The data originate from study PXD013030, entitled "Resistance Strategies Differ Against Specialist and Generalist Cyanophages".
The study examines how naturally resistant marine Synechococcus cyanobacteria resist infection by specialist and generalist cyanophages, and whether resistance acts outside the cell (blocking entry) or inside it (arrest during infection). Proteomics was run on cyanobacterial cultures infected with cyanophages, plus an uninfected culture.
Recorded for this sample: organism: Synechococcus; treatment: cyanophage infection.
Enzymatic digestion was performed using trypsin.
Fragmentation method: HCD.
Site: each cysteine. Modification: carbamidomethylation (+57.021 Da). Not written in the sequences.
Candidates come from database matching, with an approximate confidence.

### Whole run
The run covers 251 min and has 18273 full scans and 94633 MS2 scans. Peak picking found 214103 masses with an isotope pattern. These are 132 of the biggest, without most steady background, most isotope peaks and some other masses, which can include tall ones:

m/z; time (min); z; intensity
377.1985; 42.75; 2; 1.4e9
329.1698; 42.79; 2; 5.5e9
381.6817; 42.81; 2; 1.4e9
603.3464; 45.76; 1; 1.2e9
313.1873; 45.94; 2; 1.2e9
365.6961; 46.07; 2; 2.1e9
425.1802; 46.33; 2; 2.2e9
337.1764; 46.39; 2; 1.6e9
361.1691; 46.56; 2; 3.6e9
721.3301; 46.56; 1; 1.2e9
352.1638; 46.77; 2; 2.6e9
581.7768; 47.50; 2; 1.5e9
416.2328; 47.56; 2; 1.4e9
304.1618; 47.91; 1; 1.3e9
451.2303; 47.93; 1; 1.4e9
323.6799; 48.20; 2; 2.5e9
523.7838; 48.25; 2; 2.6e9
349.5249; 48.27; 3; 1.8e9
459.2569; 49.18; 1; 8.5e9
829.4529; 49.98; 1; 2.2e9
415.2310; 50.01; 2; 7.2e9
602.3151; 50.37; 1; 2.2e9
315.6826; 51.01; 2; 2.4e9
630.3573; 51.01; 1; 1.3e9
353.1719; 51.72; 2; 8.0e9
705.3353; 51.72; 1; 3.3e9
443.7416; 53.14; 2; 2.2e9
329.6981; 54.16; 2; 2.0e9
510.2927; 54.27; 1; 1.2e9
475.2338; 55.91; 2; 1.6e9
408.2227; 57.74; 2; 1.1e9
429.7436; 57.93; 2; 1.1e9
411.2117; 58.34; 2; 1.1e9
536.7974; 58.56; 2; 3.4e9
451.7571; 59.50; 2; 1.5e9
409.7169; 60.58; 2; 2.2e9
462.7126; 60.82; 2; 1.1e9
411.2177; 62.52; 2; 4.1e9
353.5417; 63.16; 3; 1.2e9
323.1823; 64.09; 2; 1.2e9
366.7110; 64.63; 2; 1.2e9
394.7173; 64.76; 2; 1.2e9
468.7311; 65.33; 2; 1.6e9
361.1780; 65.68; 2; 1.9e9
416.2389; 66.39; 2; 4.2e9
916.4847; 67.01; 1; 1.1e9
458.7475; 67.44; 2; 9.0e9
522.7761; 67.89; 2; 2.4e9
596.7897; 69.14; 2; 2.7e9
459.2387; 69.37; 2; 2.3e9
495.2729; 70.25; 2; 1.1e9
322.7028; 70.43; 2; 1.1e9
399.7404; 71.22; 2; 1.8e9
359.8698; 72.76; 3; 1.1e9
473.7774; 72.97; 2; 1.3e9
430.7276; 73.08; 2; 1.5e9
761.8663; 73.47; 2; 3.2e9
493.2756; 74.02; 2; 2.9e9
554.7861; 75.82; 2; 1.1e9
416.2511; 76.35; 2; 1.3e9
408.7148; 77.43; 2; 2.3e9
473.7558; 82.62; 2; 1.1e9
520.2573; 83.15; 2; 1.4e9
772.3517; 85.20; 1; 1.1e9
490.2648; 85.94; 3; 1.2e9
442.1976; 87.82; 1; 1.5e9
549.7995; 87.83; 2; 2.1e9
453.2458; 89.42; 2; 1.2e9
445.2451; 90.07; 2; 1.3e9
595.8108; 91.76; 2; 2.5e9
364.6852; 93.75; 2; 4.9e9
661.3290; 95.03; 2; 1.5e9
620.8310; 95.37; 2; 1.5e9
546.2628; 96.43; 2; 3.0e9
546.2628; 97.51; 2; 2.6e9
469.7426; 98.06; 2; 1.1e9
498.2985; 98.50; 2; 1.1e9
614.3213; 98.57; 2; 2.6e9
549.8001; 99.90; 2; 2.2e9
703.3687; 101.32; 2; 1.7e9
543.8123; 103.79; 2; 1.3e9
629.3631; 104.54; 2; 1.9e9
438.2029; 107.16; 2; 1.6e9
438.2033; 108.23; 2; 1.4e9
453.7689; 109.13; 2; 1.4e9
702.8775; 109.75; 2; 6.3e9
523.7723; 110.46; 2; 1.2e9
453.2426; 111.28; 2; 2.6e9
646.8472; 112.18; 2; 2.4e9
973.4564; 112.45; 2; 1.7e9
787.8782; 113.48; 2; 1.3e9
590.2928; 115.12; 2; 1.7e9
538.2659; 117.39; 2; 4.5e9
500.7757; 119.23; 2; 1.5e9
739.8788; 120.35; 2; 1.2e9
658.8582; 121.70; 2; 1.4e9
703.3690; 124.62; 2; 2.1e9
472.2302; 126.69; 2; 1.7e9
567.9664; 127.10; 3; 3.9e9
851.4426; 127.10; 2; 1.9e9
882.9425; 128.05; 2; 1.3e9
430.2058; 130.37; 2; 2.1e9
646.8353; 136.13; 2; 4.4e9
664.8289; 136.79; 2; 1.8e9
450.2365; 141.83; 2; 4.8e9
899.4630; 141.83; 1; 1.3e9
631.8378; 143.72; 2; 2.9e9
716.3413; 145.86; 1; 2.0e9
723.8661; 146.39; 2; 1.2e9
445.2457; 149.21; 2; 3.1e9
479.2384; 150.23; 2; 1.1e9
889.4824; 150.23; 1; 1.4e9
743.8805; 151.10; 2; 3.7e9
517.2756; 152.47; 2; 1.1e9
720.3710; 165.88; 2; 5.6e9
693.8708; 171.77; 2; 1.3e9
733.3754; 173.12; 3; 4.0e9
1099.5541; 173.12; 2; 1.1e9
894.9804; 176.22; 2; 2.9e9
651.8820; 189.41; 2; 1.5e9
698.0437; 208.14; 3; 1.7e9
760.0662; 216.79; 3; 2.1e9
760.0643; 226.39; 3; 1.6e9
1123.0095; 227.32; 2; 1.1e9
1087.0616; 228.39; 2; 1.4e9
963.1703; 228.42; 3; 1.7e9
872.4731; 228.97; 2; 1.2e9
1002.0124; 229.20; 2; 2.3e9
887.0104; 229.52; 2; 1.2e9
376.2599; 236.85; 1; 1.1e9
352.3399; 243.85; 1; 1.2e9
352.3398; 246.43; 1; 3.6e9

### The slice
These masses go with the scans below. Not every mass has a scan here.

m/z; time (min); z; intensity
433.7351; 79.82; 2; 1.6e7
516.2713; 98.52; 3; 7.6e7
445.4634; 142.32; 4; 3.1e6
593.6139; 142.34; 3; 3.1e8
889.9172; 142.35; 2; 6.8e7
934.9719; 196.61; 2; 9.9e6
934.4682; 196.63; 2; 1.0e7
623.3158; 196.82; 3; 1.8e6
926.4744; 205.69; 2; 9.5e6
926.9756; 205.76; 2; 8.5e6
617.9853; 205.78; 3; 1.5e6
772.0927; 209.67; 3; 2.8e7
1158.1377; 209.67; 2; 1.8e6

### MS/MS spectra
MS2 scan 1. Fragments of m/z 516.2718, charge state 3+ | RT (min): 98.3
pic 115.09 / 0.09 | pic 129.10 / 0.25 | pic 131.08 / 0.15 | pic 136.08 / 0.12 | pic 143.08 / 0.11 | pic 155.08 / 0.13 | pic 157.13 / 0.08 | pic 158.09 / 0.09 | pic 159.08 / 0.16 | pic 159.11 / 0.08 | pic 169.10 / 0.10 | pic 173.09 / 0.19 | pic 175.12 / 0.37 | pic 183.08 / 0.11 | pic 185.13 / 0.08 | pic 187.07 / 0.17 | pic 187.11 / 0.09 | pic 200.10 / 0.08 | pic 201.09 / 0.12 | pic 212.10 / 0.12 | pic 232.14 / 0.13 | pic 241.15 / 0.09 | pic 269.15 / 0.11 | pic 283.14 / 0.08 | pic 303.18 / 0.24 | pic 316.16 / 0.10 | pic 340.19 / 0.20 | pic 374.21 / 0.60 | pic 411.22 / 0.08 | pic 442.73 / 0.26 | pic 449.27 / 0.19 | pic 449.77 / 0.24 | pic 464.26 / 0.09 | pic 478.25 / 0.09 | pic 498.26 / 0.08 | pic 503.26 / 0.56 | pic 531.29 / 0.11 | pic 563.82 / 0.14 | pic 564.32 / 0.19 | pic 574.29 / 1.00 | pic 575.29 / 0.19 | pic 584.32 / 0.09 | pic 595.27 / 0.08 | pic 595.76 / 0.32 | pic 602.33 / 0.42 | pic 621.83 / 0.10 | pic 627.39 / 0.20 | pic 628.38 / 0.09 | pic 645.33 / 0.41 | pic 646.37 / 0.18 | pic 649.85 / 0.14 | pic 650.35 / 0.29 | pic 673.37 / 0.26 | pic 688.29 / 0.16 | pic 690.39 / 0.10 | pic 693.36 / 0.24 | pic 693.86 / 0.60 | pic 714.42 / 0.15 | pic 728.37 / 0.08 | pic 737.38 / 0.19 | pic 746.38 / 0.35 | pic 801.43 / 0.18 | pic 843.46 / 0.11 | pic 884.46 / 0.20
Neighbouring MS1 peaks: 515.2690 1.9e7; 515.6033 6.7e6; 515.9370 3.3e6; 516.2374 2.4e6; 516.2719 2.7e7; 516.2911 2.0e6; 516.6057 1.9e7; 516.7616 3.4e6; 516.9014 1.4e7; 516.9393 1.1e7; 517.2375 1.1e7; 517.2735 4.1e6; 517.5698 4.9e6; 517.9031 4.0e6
ID: unknown

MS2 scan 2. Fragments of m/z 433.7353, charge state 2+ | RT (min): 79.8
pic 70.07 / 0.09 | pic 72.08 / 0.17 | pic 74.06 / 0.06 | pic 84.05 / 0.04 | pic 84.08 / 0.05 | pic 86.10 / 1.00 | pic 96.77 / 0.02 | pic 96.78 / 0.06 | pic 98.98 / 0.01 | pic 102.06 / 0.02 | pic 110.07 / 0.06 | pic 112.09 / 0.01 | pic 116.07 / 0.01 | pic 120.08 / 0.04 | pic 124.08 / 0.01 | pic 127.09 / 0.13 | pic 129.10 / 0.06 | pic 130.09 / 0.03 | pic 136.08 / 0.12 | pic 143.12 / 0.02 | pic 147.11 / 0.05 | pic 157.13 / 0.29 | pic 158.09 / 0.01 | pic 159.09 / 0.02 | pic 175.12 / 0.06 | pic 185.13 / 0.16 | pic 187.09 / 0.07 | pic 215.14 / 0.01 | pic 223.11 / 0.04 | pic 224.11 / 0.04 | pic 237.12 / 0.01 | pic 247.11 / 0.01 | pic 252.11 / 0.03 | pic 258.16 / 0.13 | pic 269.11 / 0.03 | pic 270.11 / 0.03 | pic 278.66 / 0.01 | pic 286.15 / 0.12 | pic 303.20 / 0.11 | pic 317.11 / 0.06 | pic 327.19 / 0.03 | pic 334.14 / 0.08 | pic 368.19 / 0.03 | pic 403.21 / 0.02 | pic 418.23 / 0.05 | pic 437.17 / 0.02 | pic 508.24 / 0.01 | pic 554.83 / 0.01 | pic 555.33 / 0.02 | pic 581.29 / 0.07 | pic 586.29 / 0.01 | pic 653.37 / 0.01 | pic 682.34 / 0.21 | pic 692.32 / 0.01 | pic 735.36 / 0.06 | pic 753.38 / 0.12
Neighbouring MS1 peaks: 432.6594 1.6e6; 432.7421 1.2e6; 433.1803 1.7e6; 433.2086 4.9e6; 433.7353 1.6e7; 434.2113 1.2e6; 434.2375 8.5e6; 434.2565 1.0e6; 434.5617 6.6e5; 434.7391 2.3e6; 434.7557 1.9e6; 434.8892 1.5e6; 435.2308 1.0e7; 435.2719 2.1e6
ID: LATYDGVK
ID confidence: 0.95
Ion assignments: 72.08 = Imm-V | 74.06 = Imm-T | 84.08 = Imm-K-NH3 | 86.10 = Imm-L/I | 129.10 = y1-H2O | 130.09 = y1-NH3 | 136.08 = Imm-Y | 147.11 = y1 | 157.13 = a2 | 185.13 = b2 | 303.20 = y3 | 368.19 = y7-H2O^2+ | 418.23 = y4 | 437.17 = internal-TYDG | 581.29 = y5 | 682.34 = y6 | 735.36 = y7-H2O | 753.38 = y7

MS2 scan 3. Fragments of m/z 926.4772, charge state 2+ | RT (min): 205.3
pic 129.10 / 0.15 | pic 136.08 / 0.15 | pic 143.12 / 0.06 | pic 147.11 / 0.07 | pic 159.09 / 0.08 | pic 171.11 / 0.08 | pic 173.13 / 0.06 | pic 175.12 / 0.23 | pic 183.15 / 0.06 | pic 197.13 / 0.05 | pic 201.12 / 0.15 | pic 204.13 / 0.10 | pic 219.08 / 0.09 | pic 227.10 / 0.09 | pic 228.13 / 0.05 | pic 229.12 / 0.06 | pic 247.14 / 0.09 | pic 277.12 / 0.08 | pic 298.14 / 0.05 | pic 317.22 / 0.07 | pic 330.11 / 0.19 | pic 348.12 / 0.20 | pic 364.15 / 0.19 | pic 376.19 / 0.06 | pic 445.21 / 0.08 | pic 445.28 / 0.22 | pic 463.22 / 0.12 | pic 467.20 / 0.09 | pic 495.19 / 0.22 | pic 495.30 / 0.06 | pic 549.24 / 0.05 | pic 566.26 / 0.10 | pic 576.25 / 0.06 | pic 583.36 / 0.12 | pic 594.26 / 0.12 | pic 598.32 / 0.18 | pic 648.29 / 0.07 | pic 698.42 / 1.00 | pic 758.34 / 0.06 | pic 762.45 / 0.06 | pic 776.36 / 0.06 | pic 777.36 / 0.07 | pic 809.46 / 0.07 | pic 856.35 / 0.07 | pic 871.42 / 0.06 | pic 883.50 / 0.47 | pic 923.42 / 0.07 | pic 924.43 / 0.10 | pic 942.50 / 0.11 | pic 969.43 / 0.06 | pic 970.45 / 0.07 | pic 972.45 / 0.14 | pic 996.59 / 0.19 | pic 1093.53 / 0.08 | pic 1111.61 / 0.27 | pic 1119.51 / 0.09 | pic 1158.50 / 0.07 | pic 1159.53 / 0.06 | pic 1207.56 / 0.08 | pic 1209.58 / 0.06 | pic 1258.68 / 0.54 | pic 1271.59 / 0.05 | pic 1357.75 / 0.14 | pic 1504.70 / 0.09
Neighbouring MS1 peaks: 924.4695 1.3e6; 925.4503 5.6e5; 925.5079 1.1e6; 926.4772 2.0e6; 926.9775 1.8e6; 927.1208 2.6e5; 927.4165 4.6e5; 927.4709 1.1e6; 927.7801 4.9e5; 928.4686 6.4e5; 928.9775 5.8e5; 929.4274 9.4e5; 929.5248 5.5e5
ID: MSEFVFN[Deamidated]IGQPGVGALGK
ID confidence: 0.90
Ion assignments: 129.10 = y1-H2O | 143.12 = internal-IG-CO | 147.11 = y1 | 171.11 = internal-IG | 201.12 = internal-N[Deamidated]I-CO | 204.13 = y2 | 219.08 = b2 | 228.13 = internal-VGA | 229.12 = internal-N[Deamidated]I | 247.14 = internal-FV | 277.12 = internal-EF | 317.22 = y3 | 330.11 = b3-H2O | 348.12 = b3 | 364.15 = internal-SEF | 376.19 = internal-EFV | 445.28 = y5 | 463.22 = internal-SEFV | 467.20 = a4 | 495.19 = b4 | 495.30 = internal-PGVGAL | 566.26 = a5 | 576.25 = b5-H2O | 594.26 = b5 | 698.42 = y8 | 809.46 = y9-NH3 | 856.35 = b7 | 883.50 = y10 | 969.43 = b8 | 996.59 = y11 | 1111.61 = y12 | 1258.68 = y13 | 1357.75 = y14

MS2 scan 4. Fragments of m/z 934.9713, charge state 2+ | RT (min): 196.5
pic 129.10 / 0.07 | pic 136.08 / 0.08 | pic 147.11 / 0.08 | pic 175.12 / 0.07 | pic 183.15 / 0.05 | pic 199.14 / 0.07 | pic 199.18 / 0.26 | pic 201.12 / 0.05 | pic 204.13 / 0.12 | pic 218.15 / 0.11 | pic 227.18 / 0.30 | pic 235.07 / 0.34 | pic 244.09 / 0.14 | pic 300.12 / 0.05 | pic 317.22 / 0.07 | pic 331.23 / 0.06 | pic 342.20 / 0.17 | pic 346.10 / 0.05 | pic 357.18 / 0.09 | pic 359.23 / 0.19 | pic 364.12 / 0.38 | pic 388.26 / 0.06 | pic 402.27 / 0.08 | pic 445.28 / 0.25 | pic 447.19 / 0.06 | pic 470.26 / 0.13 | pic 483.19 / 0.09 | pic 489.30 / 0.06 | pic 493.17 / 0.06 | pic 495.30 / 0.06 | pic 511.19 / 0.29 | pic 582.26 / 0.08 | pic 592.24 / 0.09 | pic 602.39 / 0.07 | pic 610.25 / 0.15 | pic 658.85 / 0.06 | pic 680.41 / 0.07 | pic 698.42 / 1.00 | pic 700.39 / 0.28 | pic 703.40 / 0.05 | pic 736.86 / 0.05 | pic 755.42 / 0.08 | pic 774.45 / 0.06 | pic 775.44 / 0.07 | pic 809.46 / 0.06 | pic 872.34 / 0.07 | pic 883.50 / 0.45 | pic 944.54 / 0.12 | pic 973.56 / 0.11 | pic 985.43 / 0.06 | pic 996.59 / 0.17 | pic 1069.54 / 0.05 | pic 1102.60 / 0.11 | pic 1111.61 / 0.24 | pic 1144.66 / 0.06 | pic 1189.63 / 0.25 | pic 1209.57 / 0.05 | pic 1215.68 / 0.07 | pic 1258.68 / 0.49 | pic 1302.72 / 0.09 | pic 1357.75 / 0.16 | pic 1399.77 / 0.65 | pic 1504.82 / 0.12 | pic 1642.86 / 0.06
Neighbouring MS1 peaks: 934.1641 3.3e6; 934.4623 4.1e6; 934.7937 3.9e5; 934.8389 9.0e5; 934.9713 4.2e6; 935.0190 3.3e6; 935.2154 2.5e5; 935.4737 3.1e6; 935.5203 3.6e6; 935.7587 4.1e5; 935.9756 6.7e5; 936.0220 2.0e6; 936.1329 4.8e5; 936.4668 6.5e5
ID: M[Oxidation]SEFVFN[Deamidated]IGQPGVGALGK at M+1
ID confidence: 0.90
Ion assignments: 129.10 = y1-H2O | 147.11 = y1 | 204.13 = y2 | 235.07 = b2 | 300.12 = b3-CH4SO | 317.22 = y3 | 346.10 = b3-H2O | 364.12 = b3 | 388.26 = y4 | 445.28 = y5 | 447.19 = b4-CH4SO | 483.19 = a4 | 493.17 = b4-H2O | 495.30 = internal-PGVGAL | 511.19 = b4 | 582.26 = a5 | 592.24 = b5-H2O | 610.25 = b5 | 698.42 = y8 | 809.46 = y9-NH3 | 872.34 = b7 | 883.50 = y10 | 985.43 = b8 | 996.59 = y11 | 1111.61 = y12 | 1258.68 = y13 | 1357.75 = y14 | 1504.82 = y15

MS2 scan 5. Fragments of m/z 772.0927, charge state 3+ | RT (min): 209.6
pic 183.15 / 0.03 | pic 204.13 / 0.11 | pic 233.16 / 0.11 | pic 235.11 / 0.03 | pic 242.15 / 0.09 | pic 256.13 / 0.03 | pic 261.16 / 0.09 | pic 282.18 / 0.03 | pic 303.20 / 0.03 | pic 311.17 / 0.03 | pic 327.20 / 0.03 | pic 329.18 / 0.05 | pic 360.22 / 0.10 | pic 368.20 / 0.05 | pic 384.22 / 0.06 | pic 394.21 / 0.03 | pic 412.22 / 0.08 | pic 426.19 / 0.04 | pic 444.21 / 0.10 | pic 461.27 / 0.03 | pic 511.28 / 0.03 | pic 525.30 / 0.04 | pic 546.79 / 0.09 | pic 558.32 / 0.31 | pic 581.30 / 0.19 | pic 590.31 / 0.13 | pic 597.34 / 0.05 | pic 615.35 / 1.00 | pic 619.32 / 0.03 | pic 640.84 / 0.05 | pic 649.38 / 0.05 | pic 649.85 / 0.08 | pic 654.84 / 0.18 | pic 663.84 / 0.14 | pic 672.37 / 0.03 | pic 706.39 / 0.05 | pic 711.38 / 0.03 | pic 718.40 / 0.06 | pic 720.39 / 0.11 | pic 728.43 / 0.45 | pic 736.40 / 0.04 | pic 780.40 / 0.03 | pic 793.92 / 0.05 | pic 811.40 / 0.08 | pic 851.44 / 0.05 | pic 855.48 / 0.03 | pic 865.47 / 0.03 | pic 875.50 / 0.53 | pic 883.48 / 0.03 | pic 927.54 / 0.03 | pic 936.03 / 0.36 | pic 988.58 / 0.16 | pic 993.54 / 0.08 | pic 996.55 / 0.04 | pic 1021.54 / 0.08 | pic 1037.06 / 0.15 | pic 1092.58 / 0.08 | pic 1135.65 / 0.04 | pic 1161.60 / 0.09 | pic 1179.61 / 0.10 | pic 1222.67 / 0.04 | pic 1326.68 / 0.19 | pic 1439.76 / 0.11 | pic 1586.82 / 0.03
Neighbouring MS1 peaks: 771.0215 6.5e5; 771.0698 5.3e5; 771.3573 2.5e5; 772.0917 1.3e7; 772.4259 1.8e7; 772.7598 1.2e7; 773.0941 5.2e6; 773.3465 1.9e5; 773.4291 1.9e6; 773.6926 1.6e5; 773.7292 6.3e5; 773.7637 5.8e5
ID: AGLSDPNRPIASFLFLGPTGVGK
ID confidence: 0.65
Also possible: AGLSDPNRPIASFIFLGPTGVGK (0.35)
Leucine and isoleucine cannot be told apart here.
Ion assignments under the best match: 204.13 = y2 | 233.16 = internal-FL-CO | 235.11 = internal-SF | 242.15 = b3 | 256.13 = internal-GPT | 261.16 = internal-FL | 282.18 = internal-PIA | 303.20 = y3 | 311.17 = b4-H2O | 329.18 = b4 | 360.22 = y4 | 368.20 = internal-PNR | 412.22 = internal-PTGVG | 426.19 = b5-H2O | 444.21 = b5 | 461.27 = y5 | 511.28 = b10^2+ | 546.79 = b11^2+ | 558.32 = y6 | 581.30 = b12-H2O^2+ | 590.31 = b12^2+ | 597.34 = y7-H2O | 615.35 = y7 | 649.38 = internal-PNRPIA | 654.84 = b13-H2O^2+ | 663.84 = b13^2+ | 711.38 = b14-H2O^2+ | 720.39 = b14^2+ | 728.43 = y8 | 793.92 = b15^2+ | 811.40 = b8 | 875.50 = y9 | 936.03 = y18^2+ | 988.58 = y10 | 993.54 = y19^2+ | 1021.54 = b10 | 1037.06 = y20^2+ | 1092.58 = b11 | 1135.65 = y11 | 1161.60 = b12-H2O | 1179.61 = b12 | 1222.67 = y12 | 1326.68 = b13 | 1439.76 = b14 | 1586.82 = b15

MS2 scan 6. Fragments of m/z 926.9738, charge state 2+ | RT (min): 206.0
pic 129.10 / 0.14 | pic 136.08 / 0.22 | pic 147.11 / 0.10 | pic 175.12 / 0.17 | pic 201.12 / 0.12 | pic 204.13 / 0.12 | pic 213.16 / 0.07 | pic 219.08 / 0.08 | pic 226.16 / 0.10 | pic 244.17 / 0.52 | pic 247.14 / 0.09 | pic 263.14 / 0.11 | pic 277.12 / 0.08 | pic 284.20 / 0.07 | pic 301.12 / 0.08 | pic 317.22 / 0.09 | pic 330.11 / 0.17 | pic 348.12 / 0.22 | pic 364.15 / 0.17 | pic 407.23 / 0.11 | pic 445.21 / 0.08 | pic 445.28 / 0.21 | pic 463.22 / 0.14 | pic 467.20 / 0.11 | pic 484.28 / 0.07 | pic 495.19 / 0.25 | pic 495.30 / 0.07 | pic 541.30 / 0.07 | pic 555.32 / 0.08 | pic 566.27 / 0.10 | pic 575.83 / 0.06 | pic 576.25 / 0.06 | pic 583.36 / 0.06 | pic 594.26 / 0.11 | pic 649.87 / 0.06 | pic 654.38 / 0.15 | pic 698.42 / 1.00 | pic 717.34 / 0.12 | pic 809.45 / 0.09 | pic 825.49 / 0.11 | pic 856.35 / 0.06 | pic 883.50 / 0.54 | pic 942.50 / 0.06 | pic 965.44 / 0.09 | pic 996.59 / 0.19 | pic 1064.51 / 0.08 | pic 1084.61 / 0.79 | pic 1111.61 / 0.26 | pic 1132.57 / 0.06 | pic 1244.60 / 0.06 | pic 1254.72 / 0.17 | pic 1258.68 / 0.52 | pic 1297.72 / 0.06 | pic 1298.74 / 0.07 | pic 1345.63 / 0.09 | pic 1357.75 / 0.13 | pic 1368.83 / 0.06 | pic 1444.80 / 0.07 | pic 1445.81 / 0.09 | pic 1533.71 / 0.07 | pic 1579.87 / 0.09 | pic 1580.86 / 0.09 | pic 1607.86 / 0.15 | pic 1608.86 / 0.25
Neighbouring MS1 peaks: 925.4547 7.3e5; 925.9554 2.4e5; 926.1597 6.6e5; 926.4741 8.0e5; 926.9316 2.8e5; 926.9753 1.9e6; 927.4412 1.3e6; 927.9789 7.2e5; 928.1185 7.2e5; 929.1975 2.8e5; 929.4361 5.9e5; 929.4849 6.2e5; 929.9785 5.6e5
ID: MSEFVFN[Deamidated]IGQPGVGALGK at M+1
ID confidence: 0.90
Ion assignments: 129.10 = y1-H2O | 147.11 = y1 | 204.13 = y2 | 219.08 = b2 | 247.14 = internal-FV | 277.12 = internal-EF | 317.22 = y3 | 330.11 = b3-H2O | 348.12 = b3 | 364.15 = internal-SEF | 445.28 = y5 | 463.22 = internal-SEFV | 467.20 = a4 | 495.19 = b4 | 566.27 = a5 | 576.25 = b5-H2O | 594.26 = b5 | 698.42 = y8 | 809.45 = y9-NH3 | 856.35 = b7 | 883.50 = y10 | 996.59 = y11 | 1111.61 = y12 | 1258.68 = y13 | 1357.75 = y14

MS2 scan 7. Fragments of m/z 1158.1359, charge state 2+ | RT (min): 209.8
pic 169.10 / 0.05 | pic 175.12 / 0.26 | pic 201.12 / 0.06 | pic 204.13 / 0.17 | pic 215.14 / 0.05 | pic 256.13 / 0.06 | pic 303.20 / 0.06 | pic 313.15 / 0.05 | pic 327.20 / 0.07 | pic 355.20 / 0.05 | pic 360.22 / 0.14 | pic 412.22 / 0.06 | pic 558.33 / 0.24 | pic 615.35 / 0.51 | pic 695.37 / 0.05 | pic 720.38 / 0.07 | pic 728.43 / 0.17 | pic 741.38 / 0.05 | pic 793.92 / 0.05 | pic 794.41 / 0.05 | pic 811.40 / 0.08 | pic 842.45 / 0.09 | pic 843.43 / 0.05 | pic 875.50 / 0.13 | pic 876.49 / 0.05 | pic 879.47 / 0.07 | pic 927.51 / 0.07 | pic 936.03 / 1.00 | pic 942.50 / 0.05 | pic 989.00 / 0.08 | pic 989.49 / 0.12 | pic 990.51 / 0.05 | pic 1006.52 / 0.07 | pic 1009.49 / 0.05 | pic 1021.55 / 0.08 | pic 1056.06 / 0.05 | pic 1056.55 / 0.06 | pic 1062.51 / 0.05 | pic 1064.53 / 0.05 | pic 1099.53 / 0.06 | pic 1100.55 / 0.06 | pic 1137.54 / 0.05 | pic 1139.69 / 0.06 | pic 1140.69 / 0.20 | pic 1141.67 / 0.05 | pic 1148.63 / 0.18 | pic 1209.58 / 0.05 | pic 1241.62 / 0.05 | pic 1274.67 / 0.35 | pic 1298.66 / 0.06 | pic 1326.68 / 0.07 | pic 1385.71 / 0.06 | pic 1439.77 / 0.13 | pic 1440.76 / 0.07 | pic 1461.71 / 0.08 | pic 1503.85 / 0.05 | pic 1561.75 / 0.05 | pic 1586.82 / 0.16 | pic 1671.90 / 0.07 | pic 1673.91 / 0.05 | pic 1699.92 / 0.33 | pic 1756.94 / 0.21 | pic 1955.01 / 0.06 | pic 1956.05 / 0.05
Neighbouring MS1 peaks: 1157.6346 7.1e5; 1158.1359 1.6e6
ID: AGLSDPNRPIASFLFLGPTGVGK at M+1
ID confidence: 0.90
Also possible: AGLSDPNRPIASFIFLGPTGVGK at M+1 (0.05)
Leucine and isoleucine cannot be told apart here.
Ion assignments under the best match: 201.12 = internal-LS | 204.13 = y2 | 256.13 = internal-GPT | 303.20 = y3 | 313.15 = internal-GPTG | 355.20 = internal-PTGV | 360.22 = y4 | 412.22 = internal-PTGVG | 558.33 = y6 | 615.35 = y7 | 720.38 = b14^2+ | 728.43 = y8 | 793.92 = b15^2+ | 811.40 = b8 | 875.50 = y9 | 927.51 = b18^2+ | 936.03 = y18^2+ | 1006.52 = b20^2+ | 1021.55 = b10 | 1056.06 = b21^2+ | 1148.63 = precursor-H2O^2+ | 1326.68 = b13 | 1439.77 = b14 | 1503.85 = y15 | 1586.82 = b15 | 1699.92 = b16 | 1756.94 = b17 | 1955.01 = b19

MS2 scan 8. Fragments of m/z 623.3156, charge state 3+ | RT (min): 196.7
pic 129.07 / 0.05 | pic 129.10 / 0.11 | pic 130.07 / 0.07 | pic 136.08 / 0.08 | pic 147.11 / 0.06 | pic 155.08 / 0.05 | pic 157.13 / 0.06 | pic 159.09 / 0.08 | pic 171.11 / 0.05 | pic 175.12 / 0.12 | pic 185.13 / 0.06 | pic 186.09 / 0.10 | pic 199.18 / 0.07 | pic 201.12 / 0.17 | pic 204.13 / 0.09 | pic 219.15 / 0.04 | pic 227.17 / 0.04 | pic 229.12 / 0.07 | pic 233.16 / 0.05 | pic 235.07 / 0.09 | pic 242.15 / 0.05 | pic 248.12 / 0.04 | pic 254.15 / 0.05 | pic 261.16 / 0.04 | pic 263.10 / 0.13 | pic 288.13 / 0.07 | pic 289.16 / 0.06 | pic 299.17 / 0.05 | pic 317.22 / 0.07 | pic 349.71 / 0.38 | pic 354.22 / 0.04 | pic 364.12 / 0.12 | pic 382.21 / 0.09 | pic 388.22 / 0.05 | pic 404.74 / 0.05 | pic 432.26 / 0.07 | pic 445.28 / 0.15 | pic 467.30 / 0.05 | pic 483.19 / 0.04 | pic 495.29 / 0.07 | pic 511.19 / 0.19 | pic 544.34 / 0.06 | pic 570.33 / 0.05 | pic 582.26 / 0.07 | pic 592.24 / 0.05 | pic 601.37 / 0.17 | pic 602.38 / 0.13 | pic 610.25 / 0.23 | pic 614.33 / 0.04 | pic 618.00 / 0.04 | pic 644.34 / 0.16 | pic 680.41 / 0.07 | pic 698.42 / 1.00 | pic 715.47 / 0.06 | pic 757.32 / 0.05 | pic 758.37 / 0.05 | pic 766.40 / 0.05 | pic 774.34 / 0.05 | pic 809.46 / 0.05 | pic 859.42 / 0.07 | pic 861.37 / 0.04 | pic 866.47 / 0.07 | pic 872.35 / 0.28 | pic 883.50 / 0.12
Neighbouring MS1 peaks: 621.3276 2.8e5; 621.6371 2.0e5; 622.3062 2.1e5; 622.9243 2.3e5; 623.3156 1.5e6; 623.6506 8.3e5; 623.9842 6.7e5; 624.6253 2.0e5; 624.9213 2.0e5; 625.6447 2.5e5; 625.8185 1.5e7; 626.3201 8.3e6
Compared with scan 3, the neutral mass is about 15.99 Da heavier. The peaks in common include that scan's y1, y2, y3, y5, y8 and y10. Shifted by that mass: scan 3's b3 to 364.12, b4 to 511.19, b5 to 610.25, b7 to 872.35.
ID: M[Oxidation]SEFVFN[Deamidated]IGQPGVGALGK
ID confidence: 0.90
Ion assignments: 129.07 = internal-GA | 129.10 = y1-H2O | 147.11 = y1 | 155.08 = internal-PG | 157.13 = internal-AL-CO | 171.11 = internal-IG | 185.13 = internal-AL | 186.09 = internal-GQ | 201.12 = internal-N[Deamidated]I-CO | 204.13 = y2 | 229.12 = internal-N[Deamidated]I | 235.07 = b2 | 242.15 = internal-GAL | 254.15 = internal-PGV | 263.10 = internal-FN[Deamidated] | 299.17 = internal-IGQ | 317.22 = y3 | 349.71 = y8^2+ | 364.12 = b3 | 382.21 = internal-QPGV | 445.28 = y5 | 483.19 = a4 | 495.29 = internal-PGVGAL | 511.19 = b4 | 544.34 = y6 | 582.26 = a5 | 592.24 = b5-H2O | 601.37 = y7 | 610.25 = b5 | 698.42 = y8 | 757.32 = b6 | 866.47 = y10-NH3 | 872.35 = b7 | 883.50 = y10

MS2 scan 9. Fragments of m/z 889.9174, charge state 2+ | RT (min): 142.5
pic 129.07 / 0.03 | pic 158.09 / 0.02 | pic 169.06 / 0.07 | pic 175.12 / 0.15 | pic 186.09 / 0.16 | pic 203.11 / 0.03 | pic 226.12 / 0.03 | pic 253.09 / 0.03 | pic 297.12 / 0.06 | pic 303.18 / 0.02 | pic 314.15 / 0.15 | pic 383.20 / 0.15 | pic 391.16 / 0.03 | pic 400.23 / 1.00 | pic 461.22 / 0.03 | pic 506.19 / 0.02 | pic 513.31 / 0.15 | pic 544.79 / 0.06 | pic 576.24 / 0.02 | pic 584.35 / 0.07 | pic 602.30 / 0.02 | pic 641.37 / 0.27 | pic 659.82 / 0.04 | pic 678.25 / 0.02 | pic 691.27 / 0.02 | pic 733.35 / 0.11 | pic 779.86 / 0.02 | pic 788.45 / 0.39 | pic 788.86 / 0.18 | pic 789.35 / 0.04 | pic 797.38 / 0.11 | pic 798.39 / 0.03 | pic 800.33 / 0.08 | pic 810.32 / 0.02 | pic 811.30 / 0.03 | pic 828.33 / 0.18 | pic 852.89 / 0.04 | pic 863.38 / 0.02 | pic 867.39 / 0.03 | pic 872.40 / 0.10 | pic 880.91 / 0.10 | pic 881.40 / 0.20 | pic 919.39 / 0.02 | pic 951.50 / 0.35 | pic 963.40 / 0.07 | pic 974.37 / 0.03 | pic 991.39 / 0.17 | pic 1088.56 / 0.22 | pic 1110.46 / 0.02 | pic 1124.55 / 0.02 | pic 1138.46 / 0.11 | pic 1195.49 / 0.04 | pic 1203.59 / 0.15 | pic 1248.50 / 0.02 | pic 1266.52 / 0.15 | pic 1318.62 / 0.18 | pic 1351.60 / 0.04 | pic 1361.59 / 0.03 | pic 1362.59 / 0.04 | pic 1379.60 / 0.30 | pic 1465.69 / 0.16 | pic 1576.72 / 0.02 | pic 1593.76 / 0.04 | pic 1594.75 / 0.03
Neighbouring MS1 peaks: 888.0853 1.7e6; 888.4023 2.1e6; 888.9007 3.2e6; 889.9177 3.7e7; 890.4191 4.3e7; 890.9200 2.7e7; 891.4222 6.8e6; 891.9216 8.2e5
ID: GQQFDDHYFGAIPQR
ID confidence: 0.99
Ion assignments: 129.07 = internal-GA | 158.09 = a2 | 169.06 = b2-NH3 | 175.12 = y1 | 186.09 = b2 | 226.12 = internal-PQ | 253.09 = internal-DH | 297.12 = b3-NH3 | 303.18 = y2 | 314.15 = b3 | 383.20 = y3-NH3 | 391.16 = internal-QFD | 400.23 = y3 | 461.22 = b4 | 506.19 = internal-QFDD | 513.31 = y4 | 544.79 = y9^2+ | 576.24 = b5 | 584.35 = y5 | 602.30 = y10^2+ | 641.37 = y6 | 659.82 = y11^2+ | 691.27 = b6 | 733.35 = y12^2+ | 788.45 = y7 | 788.86 = y13-NH3^2+ | 797.38 = y13^2+ | 800.33 = a7 | 810.32 = b7-H2O | 811.30 = b7-NH3 | 828.33 = b7 | 852.89 = y14-NH3^2+ | 880.91 = precursor-H2O^2+ | 881.40 = precursor-NH3^2+ | 951.50 = y8 | 963.40 = a8 | 974.37 = b8-NH3 | 991.39 = b8 | 1088.56 = y9 | 1110.46 = a9 | 1138.46 = b9 | 1195.49 = b10 | 1203.59 = y10 | 1248.50 = b11-H2O | 1266.52 = b11 | 1318.62 = y11 | 1351.60 = a12 | 1361.59 = b12-H2O | 1362.59 = b12-H2O iso1 | 1379.60 = b12 | 1465.69 = y12 | 1576.72 = y13-NH3

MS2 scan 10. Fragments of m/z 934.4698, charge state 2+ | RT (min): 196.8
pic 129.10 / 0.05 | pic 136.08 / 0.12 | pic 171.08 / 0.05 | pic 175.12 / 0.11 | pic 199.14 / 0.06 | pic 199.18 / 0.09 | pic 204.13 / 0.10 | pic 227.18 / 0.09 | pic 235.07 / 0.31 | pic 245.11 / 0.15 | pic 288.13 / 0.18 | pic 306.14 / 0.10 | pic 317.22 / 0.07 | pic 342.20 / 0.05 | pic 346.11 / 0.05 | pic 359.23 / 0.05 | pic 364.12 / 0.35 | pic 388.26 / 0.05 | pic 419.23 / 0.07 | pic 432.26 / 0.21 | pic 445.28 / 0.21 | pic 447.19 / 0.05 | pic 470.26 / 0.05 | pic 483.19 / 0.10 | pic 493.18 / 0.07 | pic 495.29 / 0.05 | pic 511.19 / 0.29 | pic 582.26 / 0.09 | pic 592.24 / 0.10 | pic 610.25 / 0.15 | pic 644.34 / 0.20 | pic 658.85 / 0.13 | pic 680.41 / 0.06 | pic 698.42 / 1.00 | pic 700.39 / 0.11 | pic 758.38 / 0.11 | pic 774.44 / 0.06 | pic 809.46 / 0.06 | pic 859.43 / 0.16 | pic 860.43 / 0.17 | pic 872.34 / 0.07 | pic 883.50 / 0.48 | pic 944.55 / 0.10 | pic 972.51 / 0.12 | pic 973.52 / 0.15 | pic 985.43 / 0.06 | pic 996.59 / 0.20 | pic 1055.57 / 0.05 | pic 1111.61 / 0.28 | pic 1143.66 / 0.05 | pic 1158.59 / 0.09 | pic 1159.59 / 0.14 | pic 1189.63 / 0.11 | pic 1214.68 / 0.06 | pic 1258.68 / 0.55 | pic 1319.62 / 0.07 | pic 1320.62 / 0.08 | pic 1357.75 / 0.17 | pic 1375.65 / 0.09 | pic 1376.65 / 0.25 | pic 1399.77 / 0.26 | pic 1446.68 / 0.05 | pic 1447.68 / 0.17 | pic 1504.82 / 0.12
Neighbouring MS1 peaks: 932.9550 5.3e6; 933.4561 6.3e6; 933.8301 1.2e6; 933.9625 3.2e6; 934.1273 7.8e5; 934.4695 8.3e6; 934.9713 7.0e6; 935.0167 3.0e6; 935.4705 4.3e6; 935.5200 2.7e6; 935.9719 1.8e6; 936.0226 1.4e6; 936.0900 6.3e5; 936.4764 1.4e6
Same neutral mass as scan 8, in a different charge state and at about the same time. Recurring here: that scan's b3, b4, b5, y2, y3, y5, y8 and y10.
ID: M[Oxidation]SEFVFN[Deamidated]IGQPGVGALGK
ID confidence: 0.99
Ion assignments: 129.10 = y1-H2O | 171.08 = b2-CH4SO | 204.13 = y2 | 235.07 = b2 | 317.22 = y3 | 346.11 = b3-H2O | 364.12 = b3 | 388.26 = y4 | 445.28 = y5 | 447.19 = b4-CH4SO | 483.19 = a4 | 493.18 = b4-H2O | 495.29 = internal-PGVGAL | 511.19 = b4 | 582.26 = a5 | 592.24 = b5-H2O | 610.25 = b5 | 698.42 = y8 | 883.50 = y10 | 985.43 = b8 | 996.59 = y11 | 1111.61 = y12 | 1258.68 = y13 | 1357.75 = y14 | 1504.82 = y15

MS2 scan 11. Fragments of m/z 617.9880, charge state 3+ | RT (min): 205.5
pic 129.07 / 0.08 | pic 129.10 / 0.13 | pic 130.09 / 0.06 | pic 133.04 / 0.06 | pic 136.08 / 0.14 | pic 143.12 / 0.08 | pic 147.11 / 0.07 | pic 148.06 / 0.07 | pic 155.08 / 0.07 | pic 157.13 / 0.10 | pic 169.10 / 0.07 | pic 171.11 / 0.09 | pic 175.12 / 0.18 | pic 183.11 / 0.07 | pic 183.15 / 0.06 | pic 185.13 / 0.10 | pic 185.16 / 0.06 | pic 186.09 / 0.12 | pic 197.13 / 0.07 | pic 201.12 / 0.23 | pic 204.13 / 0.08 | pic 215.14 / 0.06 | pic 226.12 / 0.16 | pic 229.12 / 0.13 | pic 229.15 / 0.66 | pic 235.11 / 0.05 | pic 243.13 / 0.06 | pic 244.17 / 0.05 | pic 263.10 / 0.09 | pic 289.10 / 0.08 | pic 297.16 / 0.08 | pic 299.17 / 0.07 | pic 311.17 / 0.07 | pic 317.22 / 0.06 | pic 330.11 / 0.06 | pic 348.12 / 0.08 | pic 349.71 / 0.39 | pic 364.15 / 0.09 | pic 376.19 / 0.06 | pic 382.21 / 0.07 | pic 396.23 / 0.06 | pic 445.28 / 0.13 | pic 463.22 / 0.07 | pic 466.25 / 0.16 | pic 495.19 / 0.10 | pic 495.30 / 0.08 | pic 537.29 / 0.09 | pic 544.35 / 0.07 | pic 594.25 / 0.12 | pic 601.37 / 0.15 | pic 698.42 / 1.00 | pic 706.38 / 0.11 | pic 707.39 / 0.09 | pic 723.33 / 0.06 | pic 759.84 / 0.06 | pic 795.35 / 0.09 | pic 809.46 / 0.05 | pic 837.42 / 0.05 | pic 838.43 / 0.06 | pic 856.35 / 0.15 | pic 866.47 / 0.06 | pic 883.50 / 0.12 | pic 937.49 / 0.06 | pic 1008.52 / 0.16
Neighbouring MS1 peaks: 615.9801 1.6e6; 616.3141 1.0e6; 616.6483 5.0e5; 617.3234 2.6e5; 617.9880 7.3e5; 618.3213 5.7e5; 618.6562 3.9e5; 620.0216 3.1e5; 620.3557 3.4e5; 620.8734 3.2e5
ID: MSEFVFNIGQPGVGALGK at M+1
ID confidence: 0.65
Also possible: MSEFVFN[Deamidated]IGQPGVGALGK (0.30)
Either deamidation, or the instrument picked a heavier isotope.
Ion assignments under the best match: 129.10 = y1-H2O | 130.09 = y1-NH3 | 147.11 = y1 | 204.13 = y2 | 299.17 = internal-IGQ | 311.17 = internal-PGVG | 317.22 = y3 | 330.11 = b3-H2O | 348.12 = b3 | 349.71 = y8^2+ | 364.15 = internal-SEF | 376.19 = internal-EFV | 382.21 = internal-QPGV | 396.23 = internal-IGQP | 445.28 = y5 | 463.22 = internal-SEFV | 495.19 = b4 | 544.35 = y6 | 594.25 = b5 | 601.37 = y7 | 698.42 = y8 | 809.46 = y9-NH3 | 866.47 = y10-NH3 | 883.50 = y10

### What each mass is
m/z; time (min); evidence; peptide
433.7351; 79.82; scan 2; LATYDGVK
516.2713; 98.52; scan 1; unlabelled
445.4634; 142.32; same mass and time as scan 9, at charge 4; GQQFDDHYFGAIPQR
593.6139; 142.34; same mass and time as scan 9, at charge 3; GQQFDDHYFGAIPQR
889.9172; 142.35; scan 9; GQQFDDHYFGAIPQR
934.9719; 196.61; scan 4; M[Oxidation]SEFVFN[Deamidated]IGQPGVGALGK at M+1
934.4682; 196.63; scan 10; M[Oxidation]SEFVFN[Deamidated]IGQPGVGALGK
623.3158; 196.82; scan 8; M[Oxidation]SEFVFN[Deamidated]IGQPGVGALGK
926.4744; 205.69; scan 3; MSEFVFN[Deamidated]IGQPGVGALGK
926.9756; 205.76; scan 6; MSEFVFN[Deamidated]IGQPGVGALGK at M+1
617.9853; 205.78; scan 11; MSEFVFNIGQPGVGALGK at M+1 (uncertain)
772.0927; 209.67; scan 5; AGLSDPNRPIASFLFLGPTGVGK (I or L uncertain)
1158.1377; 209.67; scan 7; AGLSDPNRPIASFLFLGPTGVGK at M+1